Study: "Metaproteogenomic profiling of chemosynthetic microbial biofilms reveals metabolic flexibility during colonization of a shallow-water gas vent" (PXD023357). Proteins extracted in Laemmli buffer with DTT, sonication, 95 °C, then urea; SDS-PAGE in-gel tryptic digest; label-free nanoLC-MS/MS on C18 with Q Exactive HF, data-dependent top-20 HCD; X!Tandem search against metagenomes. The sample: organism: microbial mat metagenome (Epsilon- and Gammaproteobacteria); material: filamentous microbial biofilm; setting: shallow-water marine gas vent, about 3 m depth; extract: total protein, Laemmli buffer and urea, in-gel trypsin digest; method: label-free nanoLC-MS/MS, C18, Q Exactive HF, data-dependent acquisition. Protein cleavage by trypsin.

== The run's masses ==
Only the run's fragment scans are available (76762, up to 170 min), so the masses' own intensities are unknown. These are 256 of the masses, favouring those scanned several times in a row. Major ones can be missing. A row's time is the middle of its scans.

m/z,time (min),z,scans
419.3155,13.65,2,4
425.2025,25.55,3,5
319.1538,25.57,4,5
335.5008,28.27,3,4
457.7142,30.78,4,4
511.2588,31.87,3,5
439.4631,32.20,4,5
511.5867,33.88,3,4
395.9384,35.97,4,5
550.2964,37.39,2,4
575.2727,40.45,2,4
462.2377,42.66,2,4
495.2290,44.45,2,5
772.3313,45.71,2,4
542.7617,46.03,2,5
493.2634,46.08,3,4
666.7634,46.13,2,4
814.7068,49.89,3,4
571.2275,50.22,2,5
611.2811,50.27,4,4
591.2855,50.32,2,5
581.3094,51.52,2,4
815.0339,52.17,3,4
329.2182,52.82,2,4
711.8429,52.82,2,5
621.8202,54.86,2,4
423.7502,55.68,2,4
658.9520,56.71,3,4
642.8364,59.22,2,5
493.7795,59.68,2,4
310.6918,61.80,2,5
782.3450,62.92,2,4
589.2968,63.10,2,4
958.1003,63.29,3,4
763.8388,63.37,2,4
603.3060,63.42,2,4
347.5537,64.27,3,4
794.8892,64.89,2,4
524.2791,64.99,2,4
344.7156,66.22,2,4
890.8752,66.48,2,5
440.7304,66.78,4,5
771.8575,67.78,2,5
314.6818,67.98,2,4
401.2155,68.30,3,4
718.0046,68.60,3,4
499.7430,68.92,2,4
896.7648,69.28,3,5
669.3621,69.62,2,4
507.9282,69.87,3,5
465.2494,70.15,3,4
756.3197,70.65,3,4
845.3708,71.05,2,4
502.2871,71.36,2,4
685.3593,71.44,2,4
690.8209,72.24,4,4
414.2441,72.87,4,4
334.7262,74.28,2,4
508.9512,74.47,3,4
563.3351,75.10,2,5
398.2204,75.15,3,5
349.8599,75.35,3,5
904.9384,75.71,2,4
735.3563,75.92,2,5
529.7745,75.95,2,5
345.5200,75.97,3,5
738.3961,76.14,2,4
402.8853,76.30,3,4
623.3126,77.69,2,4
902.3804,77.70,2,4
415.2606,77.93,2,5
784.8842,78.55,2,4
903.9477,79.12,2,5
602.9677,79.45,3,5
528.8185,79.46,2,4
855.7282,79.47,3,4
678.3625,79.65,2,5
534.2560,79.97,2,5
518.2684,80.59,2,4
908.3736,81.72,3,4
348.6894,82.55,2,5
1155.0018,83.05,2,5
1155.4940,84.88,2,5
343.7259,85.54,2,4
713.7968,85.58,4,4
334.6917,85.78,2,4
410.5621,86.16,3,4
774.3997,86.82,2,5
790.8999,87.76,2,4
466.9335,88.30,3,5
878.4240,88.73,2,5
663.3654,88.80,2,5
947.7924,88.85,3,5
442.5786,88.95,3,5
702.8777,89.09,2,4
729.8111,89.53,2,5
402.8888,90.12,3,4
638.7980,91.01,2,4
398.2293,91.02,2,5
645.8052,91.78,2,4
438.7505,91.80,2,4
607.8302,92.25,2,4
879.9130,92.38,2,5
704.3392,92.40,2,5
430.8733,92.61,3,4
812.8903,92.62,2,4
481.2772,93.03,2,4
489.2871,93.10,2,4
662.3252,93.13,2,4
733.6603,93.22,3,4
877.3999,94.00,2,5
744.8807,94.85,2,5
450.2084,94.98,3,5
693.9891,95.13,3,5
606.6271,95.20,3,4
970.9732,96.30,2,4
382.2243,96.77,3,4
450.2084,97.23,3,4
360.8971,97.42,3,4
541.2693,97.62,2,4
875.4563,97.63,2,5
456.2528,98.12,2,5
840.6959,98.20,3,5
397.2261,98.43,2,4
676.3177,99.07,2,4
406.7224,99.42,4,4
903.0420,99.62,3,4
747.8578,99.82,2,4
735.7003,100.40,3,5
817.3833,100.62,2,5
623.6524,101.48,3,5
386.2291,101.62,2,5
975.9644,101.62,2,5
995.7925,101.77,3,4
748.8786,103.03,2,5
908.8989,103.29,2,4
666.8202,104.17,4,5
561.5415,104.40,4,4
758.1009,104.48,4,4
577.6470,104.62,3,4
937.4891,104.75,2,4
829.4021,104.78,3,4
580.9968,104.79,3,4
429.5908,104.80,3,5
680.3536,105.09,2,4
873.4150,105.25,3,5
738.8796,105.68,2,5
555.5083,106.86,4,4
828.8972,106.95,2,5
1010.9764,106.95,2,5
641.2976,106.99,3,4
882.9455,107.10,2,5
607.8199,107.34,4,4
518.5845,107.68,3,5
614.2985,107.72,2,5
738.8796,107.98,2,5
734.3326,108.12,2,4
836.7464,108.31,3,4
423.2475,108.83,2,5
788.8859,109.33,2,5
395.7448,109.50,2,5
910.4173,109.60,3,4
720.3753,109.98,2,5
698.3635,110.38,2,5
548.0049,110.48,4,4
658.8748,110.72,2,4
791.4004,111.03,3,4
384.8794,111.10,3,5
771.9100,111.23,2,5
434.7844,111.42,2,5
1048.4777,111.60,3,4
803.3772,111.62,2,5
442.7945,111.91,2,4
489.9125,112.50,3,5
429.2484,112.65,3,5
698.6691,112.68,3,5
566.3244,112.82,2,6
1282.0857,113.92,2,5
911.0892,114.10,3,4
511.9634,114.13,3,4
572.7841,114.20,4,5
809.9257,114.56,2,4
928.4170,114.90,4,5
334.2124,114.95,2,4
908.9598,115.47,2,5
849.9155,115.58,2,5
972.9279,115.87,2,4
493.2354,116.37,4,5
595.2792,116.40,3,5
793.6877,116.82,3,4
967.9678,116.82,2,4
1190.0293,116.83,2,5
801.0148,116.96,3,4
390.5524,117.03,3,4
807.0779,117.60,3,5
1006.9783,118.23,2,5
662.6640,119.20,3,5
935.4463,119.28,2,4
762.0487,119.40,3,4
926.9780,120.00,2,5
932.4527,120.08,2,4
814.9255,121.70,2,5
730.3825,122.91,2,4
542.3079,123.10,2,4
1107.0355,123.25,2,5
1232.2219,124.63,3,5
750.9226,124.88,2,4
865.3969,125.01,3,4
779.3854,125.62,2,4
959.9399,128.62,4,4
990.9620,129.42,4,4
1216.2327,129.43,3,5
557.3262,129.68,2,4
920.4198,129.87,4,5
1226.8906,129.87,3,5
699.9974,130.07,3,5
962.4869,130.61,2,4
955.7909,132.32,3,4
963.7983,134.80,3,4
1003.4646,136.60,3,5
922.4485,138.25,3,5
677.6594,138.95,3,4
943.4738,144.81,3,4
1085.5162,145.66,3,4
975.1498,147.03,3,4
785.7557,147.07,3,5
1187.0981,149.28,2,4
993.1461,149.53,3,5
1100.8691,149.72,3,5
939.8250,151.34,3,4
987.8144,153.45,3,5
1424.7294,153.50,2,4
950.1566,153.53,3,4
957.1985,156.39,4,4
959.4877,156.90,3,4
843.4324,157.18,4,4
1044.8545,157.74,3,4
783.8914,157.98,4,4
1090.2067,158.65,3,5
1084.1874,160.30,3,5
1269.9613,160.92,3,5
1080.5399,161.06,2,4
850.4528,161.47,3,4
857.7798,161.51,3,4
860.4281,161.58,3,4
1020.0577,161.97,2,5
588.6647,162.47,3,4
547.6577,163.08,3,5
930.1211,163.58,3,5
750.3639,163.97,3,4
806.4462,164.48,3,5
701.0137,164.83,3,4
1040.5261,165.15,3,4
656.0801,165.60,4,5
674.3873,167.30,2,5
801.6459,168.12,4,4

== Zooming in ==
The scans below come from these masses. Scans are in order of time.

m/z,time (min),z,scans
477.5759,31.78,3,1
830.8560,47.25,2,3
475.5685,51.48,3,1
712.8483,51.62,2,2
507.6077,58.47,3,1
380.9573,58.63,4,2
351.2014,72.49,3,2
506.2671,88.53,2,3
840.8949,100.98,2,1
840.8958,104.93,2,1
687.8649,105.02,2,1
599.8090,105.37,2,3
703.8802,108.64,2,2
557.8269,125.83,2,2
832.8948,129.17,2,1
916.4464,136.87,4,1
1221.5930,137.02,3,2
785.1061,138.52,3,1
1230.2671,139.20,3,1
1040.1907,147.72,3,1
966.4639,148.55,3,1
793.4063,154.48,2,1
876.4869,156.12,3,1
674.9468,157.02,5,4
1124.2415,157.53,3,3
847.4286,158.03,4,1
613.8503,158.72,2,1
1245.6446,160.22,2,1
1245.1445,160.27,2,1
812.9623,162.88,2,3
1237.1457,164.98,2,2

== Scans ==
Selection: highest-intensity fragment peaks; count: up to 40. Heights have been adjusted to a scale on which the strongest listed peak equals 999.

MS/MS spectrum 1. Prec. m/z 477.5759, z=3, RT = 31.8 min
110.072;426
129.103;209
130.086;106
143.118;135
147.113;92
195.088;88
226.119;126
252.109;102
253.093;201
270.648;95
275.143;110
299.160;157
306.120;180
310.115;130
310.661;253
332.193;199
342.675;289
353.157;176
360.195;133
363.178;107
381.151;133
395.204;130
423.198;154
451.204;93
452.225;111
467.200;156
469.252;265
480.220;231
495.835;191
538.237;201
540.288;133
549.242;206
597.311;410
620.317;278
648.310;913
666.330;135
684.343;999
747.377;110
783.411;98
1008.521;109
Plausible peptides:
#1 VADHGPAVSGAHNAK | 99%
Peak assignments: 110.072 (imm. H); 129.103 (y1-H2O); 130.086 (y1-NH3); 143.118 (a2); 147.113 (y1); 195.088 (internal HG); 226.119 (internal GPA); 252.109 (internal HN); 253.093 (internal DH); 270.648 (y5++); 299.160 (y6++); 310.115 (internal DHG); 332.193 (y3); 342.675 (y7++); 353.157 (internal SGAH); 363.178 (internal HGPA); 381.151 (internal ADHG); 395.204 (a4); 423.198 (b4); 452.225 (y4-NH3); 469.252 (y4); 480.220 (b5); 540.288 (y5); 597.311 (y6); 620.317 (a7); 648.310 (b7); 666.330 (y14++); 684.343 (y7); 747.377 (b8); 783.411 (y8); 1008.521 (y11)

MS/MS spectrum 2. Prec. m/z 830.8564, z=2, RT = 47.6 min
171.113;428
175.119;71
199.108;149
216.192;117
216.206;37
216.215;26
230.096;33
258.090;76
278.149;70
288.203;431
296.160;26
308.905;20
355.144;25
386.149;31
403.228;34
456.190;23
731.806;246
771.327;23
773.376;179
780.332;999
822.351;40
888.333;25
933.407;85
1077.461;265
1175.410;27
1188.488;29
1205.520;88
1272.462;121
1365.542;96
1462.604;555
Plausible peptides:
#1 TPPC[Carbamidomethyl]QGSC[Carbamidomethyl]PSGEDIR | 99%
Peak assignments: 171.113 (a2); 175.119 (y1); 199.108 (b2); 230.096 (internal PC[Carbamidomethyl]-CO); 258.090 (internal PC[Carbamidomethyl]); 278.149 (b3-H2O); 288.203 (y2); 296.160 (b3); 355.144 (internal PPC[Carbamidomethyl]); 386.149 (internal PC[Carbamidomethyl]Q); 403.228 (y3); 456.190 (b4); 731.806 (y13++); 771.327 (y14-H2O++); 773.376 (y7); 780.332 (y14++); 888.333 (b8); 933.407 (y8); 1077.461 (y10); 1188.488 (y11-NH3); 1205.520 (y11); 1365.542 (y12); 1462.604 (y13)

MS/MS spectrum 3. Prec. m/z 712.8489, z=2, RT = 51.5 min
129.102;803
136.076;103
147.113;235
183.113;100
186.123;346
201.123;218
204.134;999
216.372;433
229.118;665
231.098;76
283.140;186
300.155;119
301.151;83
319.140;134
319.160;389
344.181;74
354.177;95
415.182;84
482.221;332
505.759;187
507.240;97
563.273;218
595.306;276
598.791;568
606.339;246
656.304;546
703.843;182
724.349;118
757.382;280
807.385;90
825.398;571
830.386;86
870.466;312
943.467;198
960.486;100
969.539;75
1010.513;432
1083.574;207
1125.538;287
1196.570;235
Plausible peptides:
#1 LDADGKTELYDGK | 99%
Peak assignments: 129.102 (y1-H2O); 136.076 (imm. Y); 147.113 (y1); 186.123 (y2-H2O); 201.123 (a2); 204.134 (y2); 229.118 (b2); 231.098 (internal TE); 300.155 (b3); 301.151 (y3-H2O); 319.160 (y3); 344.181 (internal TEL); 415.182 (b4); 482.221 (y4); 505.759 (y9++); 507.240 (internal TELY); 563.273 (y10++); 595.306 (y5); 598.791 (y11++); 656.304 (y12++); 703.843 (parent-H2O++); 724.349 (y6); 807.385 (y7-H2O); 825.398 (y7); 830.386 (b8); 943.467 (b9); 1010.513 (y9); 1125.538 (y10); 1196.570 (y11)

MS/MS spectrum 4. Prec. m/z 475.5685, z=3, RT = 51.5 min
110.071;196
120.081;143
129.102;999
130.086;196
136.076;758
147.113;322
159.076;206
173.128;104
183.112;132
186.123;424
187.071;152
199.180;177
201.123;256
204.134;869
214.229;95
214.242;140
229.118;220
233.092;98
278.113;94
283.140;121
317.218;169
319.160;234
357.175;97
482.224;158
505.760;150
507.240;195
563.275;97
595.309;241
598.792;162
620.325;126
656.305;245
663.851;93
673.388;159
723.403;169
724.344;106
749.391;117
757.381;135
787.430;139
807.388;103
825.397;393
Same neutral mass as scan 3, in a different charge state and at about the same time. Recurring here: that scan's y4, y5, y6, y7, y9++, y10++, y11++ and y12++.
Plausible peptides:
#1 LDADGKTELYDGK | 99%
Peak assignments: 129.102 (y1-H2O); 130.086 (y1-NH3); 136.076 (imm. Y); 147.113 (y1); 159.076 (internal DA-CO); 186.123 (y2-H2O); 187.071 (internal DA); 201.123 (a2); 204.134 (y2); 229.118 (b2); 319.160 (y3); 482.224 (y4); 505.760 (y9++); 507.240 (internal TELY); 563.275 (y10++); 595.309 (y5); 598.792 (y11++); 656.305 (y12++); 724.344 (y6); 807.388 (y7-H2O); 825.397 (y7)

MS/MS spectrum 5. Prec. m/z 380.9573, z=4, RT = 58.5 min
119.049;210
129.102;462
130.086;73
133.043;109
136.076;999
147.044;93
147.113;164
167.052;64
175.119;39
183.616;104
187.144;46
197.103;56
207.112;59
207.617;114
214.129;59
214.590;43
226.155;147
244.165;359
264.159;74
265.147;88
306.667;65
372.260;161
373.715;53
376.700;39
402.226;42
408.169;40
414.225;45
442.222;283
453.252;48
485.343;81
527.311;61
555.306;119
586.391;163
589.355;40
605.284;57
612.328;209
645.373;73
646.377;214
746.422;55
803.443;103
Plausible peptides:
#1 YGRPMLGC[Carbamidomethyl]TIKPK | 99%
Peak assignments: 129.102 (y1-H2O); 130.086 (y1-NH3); 133.043 (imm. C(cam)); 136.076 (imm. Y); 147.113 (y1); 214.129 (internal GR); 226.155 (y2-H2O); 244.165 (y2); 372.260 (y3); 373.715 (y6++); 376.700 (parent-NH3++++); 402.226 (y7++); 442.222 (internal GRPM); 453.252 (y12+++); 485.343 (y4); 586.391 (y5); 605.284 (b5); 746.422 (y6); 803.443 (y7)

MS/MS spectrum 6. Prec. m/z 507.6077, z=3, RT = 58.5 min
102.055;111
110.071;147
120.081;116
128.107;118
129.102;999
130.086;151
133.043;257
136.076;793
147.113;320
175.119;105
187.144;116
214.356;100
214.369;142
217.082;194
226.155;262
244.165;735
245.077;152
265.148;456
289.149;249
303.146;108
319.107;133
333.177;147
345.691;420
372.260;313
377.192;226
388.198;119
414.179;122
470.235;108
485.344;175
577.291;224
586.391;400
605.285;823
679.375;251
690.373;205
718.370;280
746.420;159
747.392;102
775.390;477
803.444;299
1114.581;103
Same neutral mass as scan 5, in a different charge state and at about the same time. The peaks in common include that scan's b5, y1, y2, y3, y4, y5, y6 and y7.
Plausible peptides:
#1 YGRPMLGC[Carbamidomethyl]TIKPK | 99%
Peak assignments: 129.102 (y1-H2O); 130.086 (y1-NH3); 133.043 (imm. C(cam)); 136.076 (imm. Y); 147.113 (y1); 226.155 (y2-H2O); 244.165 (y2); 303.146 (b5++); 319.107 (internal GC[Carbamidomethyl]T); 372.260 (y3); 377.192 (b3); 388.198 (b7++); 485.344 (y4); 577.291 (a5); 586.391 (y5); 605.285 (b5); 679.375 (y12++); 690.373 (a6); 718.370 (b6); 746.420 (y6); 747.392 (a7); 775.390 (b7); 803.444 (y7)

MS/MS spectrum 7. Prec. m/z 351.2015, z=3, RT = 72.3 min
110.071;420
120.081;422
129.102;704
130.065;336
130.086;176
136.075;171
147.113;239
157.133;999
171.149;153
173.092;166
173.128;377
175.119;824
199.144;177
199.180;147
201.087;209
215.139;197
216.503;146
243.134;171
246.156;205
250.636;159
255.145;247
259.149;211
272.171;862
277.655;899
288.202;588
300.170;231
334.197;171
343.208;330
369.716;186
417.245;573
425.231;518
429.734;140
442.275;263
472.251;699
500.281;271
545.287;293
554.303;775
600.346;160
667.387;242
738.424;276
Plausible peptides:
#1 ELAAIHEIR | 99%
Peak assignments: 110.071 (imm. H); 175.119 (y1); 215.139 (a2); 243.134 (b2); 277.655 (y4++); 288.202 (y2); 334.197 (y5++); 369.716 (y6++); 417.245 (y3); 554.303 (y4); 667.387 (y5); 738.424 (y6)

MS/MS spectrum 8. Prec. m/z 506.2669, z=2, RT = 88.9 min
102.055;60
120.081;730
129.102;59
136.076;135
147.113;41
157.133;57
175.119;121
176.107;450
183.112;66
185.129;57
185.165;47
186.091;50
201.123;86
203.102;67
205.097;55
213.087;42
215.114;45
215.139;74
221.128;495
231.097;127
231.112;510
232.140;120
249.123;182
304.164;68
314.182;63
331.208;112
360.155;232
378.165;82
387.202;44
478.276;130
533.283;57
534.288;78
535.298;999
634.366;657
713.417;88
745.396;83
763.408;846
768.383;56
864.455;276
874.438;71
Plausible peptides:
#1 FTEVGFVGR | 99%
Peak assignments: 102.055 (imm. E); 120.081 (imm. F); 175.119 (y1); 203.102 (internal TE-CO); 205.097 (internal GF); 213.087 (internal TE-H2O); 215.114 (y2-NH3); 221.128 (a2); 231.097 (internal TE); 231.112 (b2-H2O); 232.140 (y2); 249.123 (b2); 304.164 (internal VGF); 314.182 (y3-NH3); 331.208 (y3); 360.155 (b3-H2O); 378.165 (b3); 478.276 (y4); 535.298 (y5); 634.366 (y6); 745.396 (y7-H2O); 763.408 (y7); 864.455 (y8)

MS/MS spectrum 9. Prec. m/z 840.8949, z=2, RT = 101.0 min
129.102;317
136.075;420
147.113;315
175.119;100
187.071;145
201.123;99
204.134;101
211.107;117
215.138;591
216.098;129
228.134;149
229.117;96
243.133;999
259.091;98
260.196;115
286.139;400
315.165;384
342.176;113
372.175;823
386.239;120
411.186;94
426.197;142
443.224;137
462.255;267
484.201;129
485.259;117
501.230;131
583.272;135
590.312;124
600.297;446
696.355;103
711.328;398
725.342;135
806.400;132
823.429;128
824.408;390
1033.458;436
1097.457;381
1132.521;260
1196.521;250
Plausible peptides:
#1 LEELVNDM[Oxidation]MQSDLK | 60%
#2 LEELVNDMM[Oxidation]QSDLK | 35%
Peak assignments for the first candidate: 129.102 (y1-H2O); 147.113 (y1); 201.123 (internal DL-CO); 215.138 (a2); 216.098 (internal QS); 229.117 (internal DL); 243.133 (b2); 259.091 (internal EE); 260.196 (y2); 372.175 (b3); 462.255 (y4); 485.259 (b4); 590.312 (y5); 1033.458 (y9-CH4SO); 1097.457 (y9); 1132.521 (y10-CH4SO); 1196.521 (y10)

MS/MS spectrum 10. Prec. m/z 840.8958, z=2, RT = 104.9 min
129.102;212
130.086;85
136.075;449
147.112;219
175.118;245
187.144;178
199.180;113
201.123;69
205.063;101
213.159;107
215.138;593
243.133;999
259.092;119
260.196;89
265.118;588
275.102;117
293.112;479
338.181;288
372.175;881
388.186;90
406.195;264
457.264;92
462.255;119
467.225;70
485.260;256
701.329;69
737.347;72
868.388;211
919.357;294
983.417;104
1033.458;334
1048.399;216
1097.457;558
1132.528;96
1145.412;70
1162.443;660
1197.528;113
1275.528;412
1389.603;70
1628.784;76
Plausible peptides:
#1 LEELVNDMM[Oxidation]QSDLK | 95%
#2 LEELVNDM[Oxidation]MQSDLK | 5%
Peak assignments for the first candidate: 129.102 (y1-H2O); 130.086 (y1-NH3); 147.112 (y1); 213.159 (internal LV); 215.138 (a2); 243.133 (b2); 259.092 (internal EE); 260.196 (y2); 372.175 (b3); 457.264 (a4); 462.255 (y4); 485.260 (b4); 737.347 (y6); 868.388 (y7); 983.417 (y8); 1033.458 (y9-CH4SO); 1097.457 (y9); 1132.528 (y10-CH4SO)

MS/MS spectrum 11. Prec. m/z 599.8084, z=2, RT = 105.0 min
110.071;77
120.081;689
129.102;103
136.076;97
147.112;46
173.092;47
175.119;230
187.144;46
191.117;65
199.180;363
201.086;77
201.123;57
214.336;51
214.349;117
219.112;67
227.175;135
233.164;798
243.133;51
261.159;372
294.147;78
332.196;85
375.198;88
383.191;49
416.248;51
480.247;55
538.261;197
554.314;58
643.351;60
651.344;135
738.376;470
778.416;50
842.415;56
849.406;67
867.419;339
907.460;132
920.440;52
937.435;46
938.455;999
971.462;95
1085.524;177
Plausible peptides:
#1 LFAESLYAER | 50%
#2 IFAESLYAER | 50%
Peak assignments for the first candidate: 120.081 (imm. F); 136.076 (imm. Y); 173.092 (internal AE-CO); 175.119 (y1); 191.117 (internal FA-CO); 201.086 (internal AE); 201.123 (internal SL); 219.112 (internal FA); 233.164 (a2); 261.159 (b2); 332.196 (b3); 375.198 (y3); 538.261 (y4); 651.344 (y5); 738.376 (y6); 849.406 (y7-H2O); 867.419 (y7); 920.440 (y8-H2O); 938.455 (y8); 1085.524 (y9)

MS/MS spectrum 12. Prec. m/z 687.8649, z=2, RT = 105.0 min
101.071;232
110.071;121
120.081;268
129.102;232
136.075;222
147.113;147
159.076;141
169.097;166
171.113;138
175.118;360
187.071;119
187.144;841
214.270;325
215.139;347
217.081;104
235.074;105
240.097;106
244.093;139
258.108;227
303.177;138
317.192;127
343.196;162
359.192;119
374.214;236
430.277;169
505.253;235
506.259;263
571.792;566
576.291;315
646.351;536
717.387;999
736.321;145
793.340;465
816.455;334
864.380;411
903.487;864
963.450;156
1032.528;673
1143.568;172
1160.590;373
Plausible peptides:
#1 TIQESVASELAAR | 99%
Peak assignments: 101.071 (imm. Q); 159.076 (internal AS); 171.113 (internal VA); 175.118 (y1); 187.144 (a2); 215.139 (b2); 217.081 (internal ES); 240.097 (internal QE-H2O); 258.108 (internal QE); 317.192 (y3); 343.196 (b3); 430.277 (y4); 571.792 (y11-H2O++); 646.351 (y6); 717.387 (y7); 816.455 (y8); 903.487 (y9); 1032.528 (y10); 1143.568 (y11-NH3); 1160.590 (y11)
Apparently also in the isolation window: GENEFGVM[Oxidation]SEVAGC[Carbamidomethyl]AMAGAR (3+, m/z 686.96): 187.071 (b2); 303.177 (y3); 374.214 (y4); 505.253 (y5); 576.291 (y6); 736.321 (y7); 793.340 (y8); 864.380 (y9); 963.450 (y10)

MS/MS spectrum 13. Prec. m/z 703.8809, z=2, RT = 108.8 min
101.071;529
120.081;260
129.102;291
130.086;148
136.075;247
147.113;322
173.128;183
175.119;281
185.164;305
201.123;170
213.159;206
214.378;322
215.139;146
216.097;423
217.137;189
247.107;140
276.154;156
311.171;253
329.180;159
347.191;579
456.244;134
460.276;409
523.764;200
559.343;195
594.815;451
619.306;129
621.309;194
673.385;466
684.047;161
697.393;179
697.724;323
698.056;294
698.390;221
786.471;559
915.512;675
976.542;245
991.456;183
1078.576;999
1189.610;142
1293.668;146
Plausible peptides:
#1 LSQYELNVIAEK | 99%
Peak assignments: 101.071 (imm. Q); 129.102 (y1-H2O); 130.086 (y1-NH3); 136.075 (imm. Y); 147.113 (y1); 173.128 (a2); 185.164 (internal VI-CO); 201.123 (b2); 213.159 (internal VI); 216.097 (internal SQ); 276.154 (y2); 311.171 (b3-H2O); 329.180 (b3); 347.191 (y3); 456.244 (internal ELNV); 460.276 (y4); 559.343 (y5); 594.815 (y10-H2O++); 673.385 (y6); 786.471 (y7); 915.512 (y8); 1078.576 (y9); 1189.610 (y10-NH3); 1293.668 (y11)

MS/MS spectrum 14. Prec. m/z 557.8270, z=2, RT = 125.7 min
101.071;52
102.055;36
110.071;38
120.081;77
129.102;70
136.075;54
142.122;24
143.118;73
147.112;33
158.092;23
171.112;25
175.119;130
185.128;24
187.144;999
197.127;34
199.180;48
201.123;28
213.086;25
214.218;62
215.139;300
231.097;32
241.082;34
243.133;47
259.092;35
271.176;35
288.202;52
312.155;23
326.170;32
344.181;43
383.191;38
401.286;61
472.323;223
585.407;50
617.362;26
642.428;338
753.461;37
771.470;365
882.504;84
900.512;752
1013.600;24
Plausible peptides:
#1 TLEEGIALLR | 99%
Peak assignments: 102.055 (imm. E); 143.118 (internal GI-CO); 158.092 (y1-NH3); 171.112 (internal GI); 175.119 (y1); 185.128 (internal IA); 187.144 (a2); 197.127 (b2-H2O); 215.139 (b2); 231.097 (internal EE-CO); 241.082 (internal EE-H2O); 243.133 (internal LE); 259.092 (internal EE); 271.176 (y2-NH3); 288.202 (y2); 326.170 (b3-H2O); 344.181 (b3); 401.286 (y3); 472.323 (y4); 585.407 (y5); 642.428 (y6); 753.461 (y7-H2O); 771.470 (y7); 882.504 (y8-H2O); 900.512 (y8); 1013.600 (y9)

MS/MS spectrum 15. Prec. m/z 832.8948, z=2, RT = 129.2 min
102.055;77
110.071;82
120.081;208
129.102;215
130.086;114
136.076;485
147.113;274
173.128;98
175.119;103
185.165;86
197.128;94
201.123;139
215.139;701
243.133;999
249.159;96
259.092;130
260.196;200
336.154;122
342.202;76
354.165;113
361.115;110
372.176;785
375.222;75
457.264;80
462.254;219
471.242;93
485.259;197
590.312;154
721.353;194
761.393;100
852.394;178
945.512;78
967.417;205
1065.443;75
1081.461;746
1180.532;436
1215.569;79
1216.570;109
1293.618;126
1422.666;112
Against scan 10, the neutral mass is about 16.00 Da lighter. Shared peaks include that scan's b2, b3, b4, y1, y2 and y4. Moved by the same mass: that scan's y6 to 721.353, y7 to 852.394, y8 to 967.417, y9 to 1081.461.
Plausible peptides:
#1 LEELVNDMMQSDLK | 99%
Peak assignments: 102.055 (imm. E); 129.102 (y1-H2O); 130.086 (y1-NH3); 147.113 (y1); 215.139 (a2); 243.133 (b2); 259.092 (internal EE); 260.196 (y2); 342.202 (internal ELV); 354.165 (b3-H2O); 361.115 (internal NDM); 372.176 (b3); 375.222 (y3); 457.264 (a4); 462.254 (y4); 471.242 (internal EELV); 485.259 (b4); 590.312 (y5); 721.353 (y6); 852.394 (y7); 967.417 (y8); 1081.461 (y9); 1180.532 (y10); 1293.618 (y11); 1422.666 (y12)

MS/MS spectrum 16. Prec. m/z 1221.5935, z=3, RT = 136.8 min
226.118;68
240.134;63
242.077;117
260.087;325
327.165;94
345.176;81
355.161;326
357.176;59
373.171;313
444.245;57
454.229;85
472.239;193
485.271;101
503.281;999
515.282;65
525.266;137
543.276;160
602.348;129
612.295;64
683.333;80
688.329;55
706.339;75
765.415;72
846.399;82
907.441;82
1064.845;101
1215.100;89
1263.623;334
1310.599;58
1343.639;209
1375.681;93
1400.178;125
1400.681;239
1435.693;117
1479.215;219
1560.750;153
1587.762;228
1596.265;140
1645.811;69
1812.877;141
Plausible peptides:
#1 DGSIVAYSAIC[Carbamidomethyl]PHQLTHPQPDTSFFQYVPTGTK | 99%
Peak assignments: 226.118 (internal PQ); 242.077 (b3-H2O); 260.087 (b3); 345.176 (a4); 355.161 (b4-H2O); 357.176 (internal PTGT); 373.171 (b4); 444.245 (a5); 454.229 (b5-H2O); 472.239 (b5); 485.271 (y5-H2O); 503.281 (y5); 515.282 (a6); 525.266 (b6-H2O); 543.276 (b6); 602.348 (y6); 688.329 (b7-H2O); 706.339 (b7); 765.415 (y7); 846.399 (b9-H2O); 1215.100 (y21++); 1263.623 (y22++); 1343.639 (y23++); 1375.681 (y12); 1400.178 (y24++); 1400.681 (y24++ iso1); 1435.693 (y25++); 1479.215 (y26++); 1560.750 (y27++); 1587.762 (y14); 1596.265 (y28++); 1645.811 (y29++); 1812.877 (y16)

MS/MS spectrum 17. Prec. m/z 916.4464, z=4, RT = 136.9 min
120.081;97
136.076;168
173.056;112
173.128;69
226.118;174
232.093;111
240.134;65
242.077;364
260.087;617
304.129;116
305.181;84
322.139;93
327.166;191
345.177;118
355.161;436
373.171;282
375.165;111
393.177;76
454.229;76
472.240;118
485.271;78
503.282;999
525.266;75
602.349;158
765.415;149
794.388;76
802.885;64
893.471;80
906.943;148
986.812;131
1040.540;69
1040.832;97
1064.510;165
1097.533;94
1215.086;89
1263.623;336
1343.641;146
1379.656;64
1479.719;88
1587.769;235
The same neutral mass as scan 16, in a different charge state and at about the same time. Recurring here: that scan's b5, y5, y6, y7, y14, y21++, y22++ and y23++.
Plausible peptides:
#1 DGSIVAYSAIC[Carbamidomethyl]PHQLTHPQPDTSFFQYVPTGTK | 99%
Peak assignments: 120.081 (imm. F); 136.076 (imm. Y); 173.056 (b2); 226.118 (internal PQ); 232.093 (a3); 242.077 (b3-H2O); 260.087 (b3); 304.129 (internal AYS-H2O); 305.181 (y3); 322.139 (internal AYS); 345.177 (a4); 355.161 (b4-H2O); 373.171 (b4); 393.177 (internal AYSA); 454.229 (b5-H2O); 472.240 (b5); 485.271 (y5-H2O); 503.282 (y5); 525.266 (b6-H2O); 602.349 (y6); 765.415 (y7); 794.388 (y14++); 893.471 (y8); 906.943 (y16++); 1040.540 (y9); 1040.832 (y27+++); 1064.510 (y28+++); 1097.533 (y29+++); 1215.086 (y21++); 1263.623 (y22++); 1343.641 (y23++); 1587.769 (y14)

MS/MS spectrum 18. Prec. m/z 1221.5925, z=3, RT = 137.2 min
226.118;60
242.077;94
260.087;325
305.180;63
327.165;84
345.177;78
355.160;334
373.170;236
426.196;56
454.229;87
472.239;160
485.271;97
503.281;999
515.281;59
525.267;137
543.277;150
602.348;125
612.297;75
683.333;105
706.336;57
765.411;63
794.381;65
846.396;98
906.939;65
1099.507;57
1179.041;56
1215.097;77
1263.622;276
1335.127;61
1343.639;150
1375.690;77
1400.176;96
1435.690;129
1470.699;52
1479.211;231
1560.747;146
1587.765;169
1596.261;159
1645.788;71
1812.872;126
Same neutral mass as scan 17, at another charge and at about the same time. The peaks in common include scan 17's y6, y7, y14, y14++, y16++, y21++, y22++ and y23++.
Plausible peptides:
#1 DGSIVAYSAIC[Carbamidomethyl]PHQLTHPQPDTSFFQYVPTGTK | 99%
Peak assignments: 226.118 (internal PQ); 242.077 (b3-H2O); 260.087 (b3); 305.180 (y3); 345.177 (a4); 355.160 (b4-H2O); 373.170 (b4); 454.229 (b5-H2O); 472.239 (b5); 485.271 (y5-H2O); 503.281 (y5); 515.281 (a6); 525.267 (b6-H2O); 543.277 (b6); 602.348 (y6); 706.336 (b7); 765.411 (y7); 794.381 (y14++); 846.396 (b9-H2O); 906.939 (y16++); 1215.097 (y21++); 1263.622 (y22++); 1335.127 (y23-NH3++); 1343.639 (y23++); 1375.690 (y12); 1400.176 (y24++); 1435.690 (y25++); 1470.699 (y26-NH3++); 1479.211 (y26++); 1560.747 (y27++); 1587.765 (y14); 1596.261 (y28++); 1645.788 (y29++); 1812.872 (y16)

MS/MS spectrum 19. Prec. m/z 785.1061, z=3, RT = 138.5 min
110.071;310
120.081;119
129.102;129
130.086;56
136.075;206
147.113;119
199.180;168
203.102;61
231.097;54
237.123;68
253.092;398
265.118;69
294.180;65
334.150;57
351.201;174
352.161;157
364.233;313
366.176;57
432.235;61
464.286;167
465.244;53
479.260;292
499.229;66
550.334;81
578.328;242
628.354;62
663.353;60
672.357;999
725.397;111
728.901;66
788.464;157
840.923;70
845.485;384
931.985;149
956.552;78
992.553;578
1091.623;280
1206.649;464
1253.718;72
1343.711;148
Plausible peptides:
#1 RFQPVKVDEPSINEALQILR as its M+1 isotope | 60%
Peak assignments: 120.081 (imm. F); 432.235 (b3); 628.354 (b5); 956.552 (y8); 1253.718 (y11)

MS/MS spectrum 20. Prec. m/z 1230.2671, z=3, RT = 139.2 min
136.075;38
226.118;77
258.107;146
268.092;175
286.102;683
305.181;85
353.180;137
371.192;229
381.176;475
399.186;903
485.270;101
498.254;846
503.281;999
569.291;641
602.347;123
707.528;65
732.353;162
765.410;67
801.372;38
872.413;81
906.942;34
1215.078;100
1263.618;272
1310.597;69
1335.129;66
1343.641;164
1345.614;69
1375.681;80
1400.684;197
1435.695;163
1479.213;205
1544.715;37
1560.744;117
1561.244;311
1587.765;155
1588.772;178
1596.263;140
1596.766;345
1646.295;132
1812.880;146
Against scan 16, the neutral mass is about 26.02 Da heavier. Recurring here: that scan's y14, y16, y22++, y23++, y25++, y26++, y27++ and y28++. Shifted by that mass: that scan's b3 to 286.102, b4 to 399.186, b5 to 498.254, b6 to 569.291, b7 to 732.353.
Plausible peptides:
#1 [Delta:H(2)C(2)]-DGSIVAYSAIC[Carbamidomethyl]PHQLTHPQPDTSFFQYVPTGTK | 90%
Peak assignments: 136.075 (imm. Y); 226.118 (internal PQ); 258.107 (a3); 268.092 (b3-H2O); 286.102 (b3); 305.181 (y3); 371.192 (a4); 381.176 (b4-H2O); 399.186 (b4); 485.270 (y5-H2O); 498.254 (b5); 503.281 (y5); 569.291 (b6); 602.347 (y6); 732.353 (b7); 765.410 (y7); 801.372 (b8-H2O); 872.413 (b9-H2O); 906.942 (y16++); 1263.618 (y22++); 1335.129 (y23-NH3++); 1343.641 (y23++); 1375.681 (y12); 1435.695 (y25++); 1479.213 (y26++); 1560.744 (y27++); 1561.244 (y27++ iso1); 1587.765 (y14); 1588.772 (y14 iso1); 1596.263 (y28++); 1596.766 (y28++ iso1); 1812.880 (y16)

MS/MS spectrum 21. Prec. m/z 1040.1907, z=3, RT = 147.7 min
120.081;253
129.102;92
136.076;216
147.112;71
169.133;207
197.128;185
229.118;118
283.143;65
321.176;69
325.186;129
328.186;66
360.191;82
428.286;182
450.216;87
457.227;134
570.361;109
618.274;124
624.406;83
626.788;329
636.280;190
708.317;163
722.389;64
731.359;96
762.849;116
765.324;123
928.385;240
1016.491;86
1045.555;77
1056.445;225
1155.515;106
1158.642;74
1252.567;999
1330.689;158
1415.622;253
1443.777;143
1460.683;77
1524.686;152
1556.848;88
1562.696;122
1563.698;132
Plausible peptides:
#1 KSVLPVYEELN[Deamidated]GLLFYPVQYEGEESSK | 95%
Peak assignments: 120.081 (imm. F); 129.102 (y1-H2O); 136.076 (imm. Y); 147.112 (y1); 169.133 (internal PV-CO); 197.128 (internal PV); 229.118 (internal LN[Deamidated]); 321.176 (y3); 325.186 (internal PVQ); 360.191 (internal PVY); 428.286 (b4); 450.216 (y4); 618.274 (y6-H2O); 624.406 (b6); 626.788 (y11++); 636.280 (y6); 708.317 (y12++); 722.389 (b13++); 731.359 (internal PVYEEL); 765.324 (y7); 928.385 (y8); 1045.555 (b9); 1056.445 (y9); 1155.515 (y10); 1158.642 (b10); 1252.567 (y11); 1330.689 (b12); 1415.622 (y12); 1443.777 (b13); 1556.848 (b14); 1562.696 (y13); 1563.698 (y13 iso1)

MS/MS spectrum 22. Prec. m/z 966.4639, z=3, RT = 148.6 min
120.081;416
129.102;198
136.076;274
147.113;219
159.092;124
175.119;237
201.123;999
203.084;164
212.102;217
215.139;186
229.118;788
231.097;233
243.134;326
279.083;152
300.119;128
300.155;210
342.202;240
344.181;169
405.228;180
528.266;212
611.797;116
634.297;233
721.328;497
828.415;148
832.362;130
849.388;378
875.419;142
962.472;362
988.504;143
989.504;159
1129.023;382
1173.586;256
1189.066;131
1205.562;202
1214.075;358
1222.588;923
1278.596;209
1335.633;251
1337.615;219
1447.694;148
Plausible peptides:
#1 DILEGIC[Carbamidomethyl]ENLFQKDPYLQSGGDMVR | 99%
Peak assignments: 120.081 (imm. F); 136.076 (imm. Y); 175.119 (y1); 201.123 (a2); 215.139 (internal LE-CO); 229.118 (b2); 243.134 (internal LE); 300.155 (internal LEG); 342.202 (b3); 405.228 (y3); 528.266 (b5); 611.797 (y11++); 634.297 (y6); 721.328 (y7); 832.362 (y8-NH3); 849.388 (y8); 962.472 (y9); 1129.023 (y19++); 1205.562 (y11-NH3); 1214.075 (y21++); 1222.588 (y11); 1278.596 (y22++); 1337.615 (y12); 1447.694 (y13-H2O)

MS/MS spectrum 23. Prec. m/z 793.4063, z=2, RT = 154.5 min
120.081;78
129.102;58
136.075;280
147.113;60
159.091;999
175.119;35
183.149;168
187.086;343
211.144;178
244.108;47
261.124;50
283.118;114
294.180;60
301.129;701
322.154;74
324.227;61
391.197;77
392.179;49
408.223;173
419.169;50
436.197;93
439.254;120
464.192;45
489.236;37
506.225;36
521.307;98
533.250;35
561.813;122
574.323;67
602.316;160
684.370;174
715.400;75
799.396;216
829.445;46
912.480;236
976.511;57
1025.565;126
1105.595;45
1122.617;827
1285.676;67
Plausible peptides:
#1 GGWYPLIDYINFK | 99%
Peak assignments: 120.081 (imm. F); 129.102 (y1-H2O); 136.075 (imm. Y); 147.113 (y1); 159.091 (imm. W); 183.149 (internal PL-CO); 211.144 (internal PL); 244.108 (internal GW); 261.124 (internal YP); 283.118 (b3-H2O); 294.180 (y2); 301.129 (b3); 324.227 (internal PLI); 391.197 (y3-NH3); 392.179 (internal IDY); 408.223 (y3); 436.197 (a4); 439.254 (internal PLID); 464.192 (b4); 506.225 (internal DYIN); 521.307 (y4); 561.813 (y9++); 602.316 (internal PLIDY); 684.370 (y5); 715.400 (internal PLIDYI); 799.396 (y6); 912.480 (y7); 1025.565 (y8); 1105.595 (y9-NH3); 1122.617 (y9); 1285.676 (y10)

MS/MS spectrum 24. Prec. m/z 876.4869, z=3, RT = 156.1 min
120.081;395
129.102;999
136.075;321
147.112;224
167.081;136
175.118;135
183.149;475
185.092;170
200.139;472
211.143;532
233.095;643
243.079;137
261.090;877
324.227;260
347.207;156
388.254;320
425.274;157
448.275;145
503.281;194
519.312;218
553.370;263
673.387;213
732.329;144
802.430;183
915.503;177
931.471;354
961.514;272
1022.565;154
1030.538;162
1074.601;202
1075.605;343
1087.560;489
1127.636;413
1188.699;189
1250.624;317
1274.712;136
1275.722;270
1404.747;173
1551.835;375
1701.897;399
Plausible peptides:
#1 EMLPILTKPLIQYGVEEAVDAGIK | 99%
Peak assignments: 129.102 (y1-H2O); 136.075 (imm. Y); 147.112 (y1); 183.149 (internal LP-CO); 211.143 (internal LP); 233.095 (a2); 243.079 (b2-H2O); 261.090 (b2); 324.227 (internal LPI); 388.254 (y4); 425.274 (internal PILT); 503.281 (y5); 553.370 (internal PILTK); 673.387 (y7); 802.430 (y8); 915.503 (y17++); 931.471 (y9); 1022.565 (y19++); 1030.538 (y10); 1087.560 (y11); 1127.636 (y21++); 1250.624 (y12); 1701.897 (y16)
Apparently also in the isolation window: AKFESLIDDLVASTIK (2+, m/z 875.49): 200.139 (b2); 347.207 (b3); 448.275 (y4); 519.312 (y5); 961.514 (y9); 1074.601 (y10); 1274.712 (y12)

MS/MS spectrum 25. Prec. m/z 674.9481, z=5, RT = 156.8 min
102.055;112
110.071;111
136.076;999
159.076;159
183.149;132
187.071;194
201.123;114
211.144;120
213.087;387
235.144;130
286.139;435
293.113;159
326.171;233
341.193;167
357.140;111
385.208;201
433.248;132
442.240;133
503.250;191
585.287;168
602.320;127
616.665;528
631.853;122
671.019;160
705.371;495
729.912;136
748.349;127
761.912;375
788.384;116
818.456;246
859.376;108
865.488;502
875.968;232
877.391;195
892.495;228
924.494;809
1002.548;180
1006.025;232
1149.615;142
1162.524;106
Plausible peptides:
#1 ASSEPIYEVGEVVYPDIIMIYHPQVVTHGK | 99%
Peak assignments: 102.055 (imm. E); 110.071 (imm. H); 136.076 (imm. Y); 159.076 (b2); 183.149 (internal PI-CO); 187.071 (internal GE); 201.123 (internal VT); 211.144 (internal PI); 213.087 (internal PD); 286.139 (internal EVG); 293.113 (internal YE); 326.171 (internal PDI); 341.193 (y3); 357.140 (b4-H2O); 385.208 (internal VGEV); 433.248 (y8++); 442.240 (y4); 503.250 (internal EPIY); 585.287 (b6); 602.320 (internal PIYEV); 616.665 (y16+++); 671.019 (y17+++); 705.371 (y12++); 748.349 (b7); 761.912 (y13++); 818.456 (y14++); 859.376 (b8-H2O); 865.488 (y8); 875.968 (y15++); 877.391 (b8); 924.494 (y16++); 1002.548 (y9); 1006.025 (y17++); 1162.524 (b11)

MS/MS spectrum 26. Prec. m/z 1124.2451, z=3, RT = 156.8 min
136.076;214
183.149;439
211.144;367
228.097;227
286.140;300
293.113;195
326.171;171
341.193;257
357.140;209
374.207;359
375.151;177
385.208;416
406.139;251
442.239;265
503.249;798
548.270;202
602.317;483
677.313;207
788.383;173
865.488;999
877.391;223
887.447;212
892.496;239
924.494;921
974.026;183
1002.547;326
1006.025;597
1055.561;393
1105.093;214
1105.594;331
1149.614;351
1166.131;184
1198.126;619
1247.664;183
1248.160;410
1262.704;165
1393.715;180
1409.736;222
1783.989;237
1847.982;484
The same neutral mass as scan 25, in a different charge state and at about the same time. The peaks in common include that scan's b8, y3, y4, y8, y9, y16++ and y17++.
Plausible peptides:
#1 ASSEPIYEVGEVVYPDIIMIYHPQVVTHGK | 90%
Peak assignments: 136.076 (imm. Y); 183.149 (internal PI-CO); 211.144 (internal PI); 228.097 (b3-H2O); 286.140 (internal EVG); 293.113 (internal YE); 326.171 (internal PDI); 341.193 (y3); 357.140 (b4-H2O); 374.207 (internal PIY); 375.151 (b4); 385.208 (internal VGEV); 442.239 (y4); 503.249 (internal EPIY); 602.317 (internal PIYEV); 865.488 (y8); 877.391 (b8); 924.494 (y16++); 1002.547 (y9); 1006.025 (y17++); 1055.561 (y18++); 1105.093 (y19++); 1105.594 (y19++ iso1); 1198.126 (y21++); 1247.664 (y22++); 1248.160 (y22++ iso1); 1393.715 (y24++); 1409.736 (y12); 1847.982 (y16)

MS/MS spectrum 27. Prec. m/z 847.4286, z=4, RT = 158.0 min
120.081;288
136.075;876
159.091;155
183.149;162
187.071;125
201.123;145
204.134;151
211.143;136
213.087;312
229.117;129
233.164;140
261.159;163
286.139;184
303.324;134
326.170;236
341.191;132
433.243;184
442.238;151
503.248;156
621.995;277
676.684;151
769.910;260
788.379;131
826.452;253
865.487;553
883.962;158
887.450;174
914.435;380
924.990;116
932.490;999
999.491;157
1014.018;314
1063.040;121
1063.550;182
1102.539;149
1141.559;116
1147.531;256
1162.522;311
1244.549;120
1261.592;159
Against scan 26, the neutral mass is about 15.97 Da heavier. The peaks in common include scan 26's y3, y4 and y8. Shifted by that mass, divided by the ion's charge: that scan's y16++ to 932.490, y17++ to 1014.018, y18++ to 1063.550.
Plausible peptides:
#1 ASSEPIYEVGEVVYPDIIM[Oxidation]IYHPQVVTHGK | 90%
Peak assignments: 136.075 (imm. Y); 183.149 (internal PI-CO); 187.071 (internal GE); 201.123 (internal VT); 204.134 (y2); 211.143 (internal PI); 213.087 (internal PD); 229.117 (internal EV); 286.139 (internal EVG); 326.170 (internal PDI); 341.191 (y3); 433.243 (y8++); 442.238 (y4); 503.248 (internal EPIY); 621.995 (y16+++); 769.910 (y13++); 826.452 (y14++); 865.487 (y8); 883.962 (y15++); 932.490 (y16++); 1014.018 (y17++); 1063.550 (y18++); 1162.522 (b11); 1261.592 (b12)

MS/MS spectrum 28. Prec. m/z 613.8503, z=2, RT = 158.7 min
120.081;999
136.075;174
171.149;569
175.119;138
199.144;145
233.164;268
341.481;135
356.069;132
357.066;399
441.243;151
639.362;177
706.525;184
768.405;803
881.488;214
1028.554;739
Plausible peptides:
#1 VVFLEFFGLR | 95%
Peak assignments: 120.081 (imm. F); 171.149 (a2); 175.119 (y1); 199.144 (b2); 441.243 (y7++); 639.362 (y5); 768.405 (y6); 881.488 (y7); 1028.554 (y8)

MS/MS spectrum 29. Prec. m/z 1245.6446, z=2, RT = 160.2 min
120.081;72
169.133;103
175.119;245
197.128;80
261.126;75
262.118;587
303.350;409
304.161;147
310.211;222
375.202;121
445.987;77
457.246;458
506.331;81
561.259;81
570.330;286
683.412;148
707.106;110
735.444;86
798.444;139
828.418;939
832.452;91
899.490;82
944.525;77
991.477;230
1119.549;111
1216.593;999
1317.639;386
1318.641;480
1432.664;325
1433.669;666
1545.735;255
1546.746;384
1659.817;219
Plausible peptides:
#1 FNIPVLM[Oxidation]LIDTPGAYPGLGAEER as its M+1 isotope | 98%
Peak assignments: 120.081 (imm. F); 169.133 (internal PV-CO); 175.119 (y1); 197.128 (internal PV); 261.126 (internal LM[Oxidation]); 262.118 (b2); 304.161 (y2); 310.211 (internal IPV); 375.202 (b3); 457.246 (internal PVLM[Oxidation]); 561.259 (y5); 570.330 (internal PVLM[Oxidation]L); 683.412 (internal PVLM[Oxidation]LI); 828.418 (y8); 944.525 (b8); 991.477 (y9); 1119.549 (y11); 1216.593 (y12); 1317.639 (y13); 1318.641 (y13 iso1); 1432.664 (y14); 1433.669 (y14 iso1)

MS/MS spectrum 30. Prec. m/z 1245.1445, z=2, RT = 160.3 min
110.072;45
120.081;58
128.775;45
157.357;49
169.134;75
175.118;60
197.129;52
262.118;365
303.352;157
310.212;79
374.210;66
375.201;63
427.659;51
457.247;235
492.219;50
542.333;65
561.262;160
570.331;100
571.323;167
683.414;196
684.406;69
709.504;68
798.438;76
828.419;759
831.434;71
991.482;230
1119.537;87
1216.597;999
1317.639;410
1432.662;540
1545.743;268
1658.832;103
Plausible peptides:
#1 FNIPVLM[Oxidation]LIDTPGAYPGLGAEER | 99%
Peak assignments: 120.081 (imm. F); 169.134 (internal PV-CO); 175.118 (y1); 197.129 (internal PV); 262.118 (b2); 310.212 (internal IPV); 374.210 (internal LM[Oxidation]L); 375.201 (b3); 457.247 (internal PVLM[Oxidation]); 561.262 (y5); 570.331 (internal PVLM[Oxidation]L); 571.323 (b5); 683.414 (internal PVLM[Oxidation]LI); 684.406 (b6); 828.419 (y8); 831.434 (b7); 991.482 (y9); 1119.537 (y11); 1216.597 (y12); 1317.639 (y13); 1432.662 (y14); 1545.743 (y15); 1658.832 (y16)

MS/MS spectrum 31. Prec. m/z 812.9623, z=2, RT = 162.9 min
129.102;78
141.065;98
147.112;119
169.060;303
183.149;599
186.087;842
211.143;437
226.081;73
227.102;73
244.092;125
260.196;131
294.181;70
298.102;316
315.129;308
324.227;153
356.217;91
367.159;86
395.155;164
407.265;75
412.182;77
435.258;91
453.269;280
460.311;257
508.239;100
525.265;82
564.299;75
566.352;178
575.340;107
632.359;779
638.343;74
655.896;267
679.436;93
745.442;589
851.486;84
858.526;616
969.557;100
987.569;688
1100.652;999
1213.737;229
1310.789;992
Plausible peptides:
#1 ANEPILELLGDSLLK | 99%
Peak assignments: 129.102 (y1-H2O); 147.112 (y1); 169.060 (b2-NH3); 183.149 (internal PI-CO); 186.087 (b2); 211.143 (internal PI); 226.081 (internal NE-H2O); 227.102 (internal EP); 244.092 (internal NE); 260.196 (y2); 298.102 (b3-NH3); 315.129 (b3); 324.227 (internal PIL); 356.217 (internal ILE); 395.155 (b4-NH3); 412.182 (b4); 453.269 (internal EPIL); 460.311 (y4); 508.239 (b5-NH3); 525.265 (b5); 566.352 (internal PILEL); 575.340 (y5); 632.359 (y6); 638.343 (b6); 655.896 (y12++); 679.436 (internal PILELL); 745.442 (y7); 858.526 (y8); 969.557 (y9-H2O); 987.569 (y9); 1100.652 (y10); 1213.737 (y11); 1310.789 (y12)

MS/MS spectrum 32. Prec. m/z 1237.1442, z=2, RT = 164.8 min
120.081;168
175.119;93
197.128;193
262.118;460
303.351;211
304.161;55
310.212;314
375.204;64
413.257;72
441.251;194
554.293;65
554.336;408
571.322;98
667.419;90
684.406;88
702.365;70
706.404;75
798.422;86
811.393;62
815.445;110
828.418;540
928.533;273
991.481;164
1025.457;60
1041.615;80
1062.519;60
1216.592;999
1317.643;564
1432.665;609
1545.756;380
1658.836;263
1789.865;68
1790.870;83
Compared with scan 30, this peptide measures about 16.00 Da lighter. Recurring here: that scan's y1, y8, y9, y12, y13, y14, y15 and y16. Shifted by that mass: scan 30's b7 to 815.445.
Plausible peptides:
#1 FNIPVLMLIDTPGAYPGLGAEER | 99%
Peak assignments: 120.081 (imm. F); 175.119 (y1); 197.128 (internal PV); 262.118 (b2); 304.161 (y2); 310.212 (internal IPV); 375.204 (b3); 441.251 (internal PVLM); 554.293 (b5-NH3); 554.336 (internal PVLML); 571.322 (b5); 667.419 (internal PVLMLI); 684.406 (b6); 798.422 (b7-NH3); 811.393 (y8-NH3); 815.445 (b7); 828.418 (y8); 928.533 (b8); 991.481 (y9); 1041.615 (b9); 1062.519 (y10); 1216.592 (y12); 1317.643 (y13); 1432.665 (y14); 1545.756 (y15); 1658.836 (y16); 1789.865 (y17); 1790.870 (y17 iso1)

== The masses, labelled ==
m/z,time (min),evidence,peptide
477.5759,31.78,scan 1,VADHGPAVSGAHNAK
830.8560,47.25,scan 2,TPPC[Carbamidomethyl]QGSC[Carbamidomethyl]PSGEDIR
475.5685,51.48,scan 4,LDADGKTELYDGK
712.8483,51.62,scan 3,LDADGKTELYDGK
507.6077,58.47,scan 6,YGRPMLGC[Carbamidomethyl]TIKPK
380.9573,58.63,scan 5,YGRPMLGC[Carbamidomethyl]TIKPK
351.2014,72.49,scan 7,ELAAIHEIR
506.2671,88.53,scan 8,FTEVGFVGR
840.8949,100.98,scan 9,LEELVNDM[Oxidation]MQSDLK (site uncertain)
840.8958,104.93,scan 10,LEELVNDMM[Oxidation]QSDLK (site uncertain)
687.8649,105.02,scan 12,TIQESVASELAAR
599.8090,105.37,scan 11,LFAESLYAER (I or L uncertain)
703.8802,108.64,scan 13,LSQYELNVIAEK
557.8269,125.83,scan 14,TLEEGIALLR
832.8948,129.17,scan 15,LEELVNDMMQSDLK
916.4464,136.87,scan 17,DGSIVAYSAIC[Carbamidomethyl]PHQLTHPQPDTSFFQYVPTGTK
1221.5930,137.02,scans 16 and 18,DGSIVAYSAIC[Carbamidomethyl]PHQLTHPQPDTSFFQYVPTGTK
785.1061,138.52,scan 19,RFQPVKVDEPSINEALQILR as its M+1 isotope (uncertain)
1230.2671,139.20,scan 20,[Delta:H(2)C(2)]-DGSIVAYSAIC[Carbamidomethyl]PHQLTHPQPDTSFFQYVPTGTK
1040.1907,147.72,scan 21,KSVLPVYEELN[Deamidated]GLLFYPVQYEGEESSK
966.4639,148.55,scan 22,DILEGIC[Carbamidomethyl]ENLFQKDPYLQSGGDMVR
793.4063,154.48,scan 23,GGWYPLIDYINFK
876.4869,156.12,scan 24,EMLPILTKPLIQYGVEEAVDAGIK
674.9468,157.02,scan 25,ASSEPIYEVGEVVYPDIIMIYHPQVVTHGK
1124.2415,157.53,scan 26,ASSEPIYEVGEVVYPDIIMIYHPQVVTHGK
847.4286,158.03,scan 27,ASSEPIYEVGEVVYPDIIM[Oxidation]IYHPQVVTHGK
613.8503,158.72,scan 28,VVFLEFFGLR
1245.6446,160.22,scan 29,FNIPVLM[Oxidation]LIDTPGAYPGLGAEER as its M+1 isotope
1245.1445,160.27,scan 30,FNIPVLM[Oxidation]LIDTPGAYPGLGAEER
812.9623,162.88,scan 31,ANEPILELLGDSLLK
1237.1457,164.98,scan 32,FNIPVLMLIDTPGAYPGLGAEER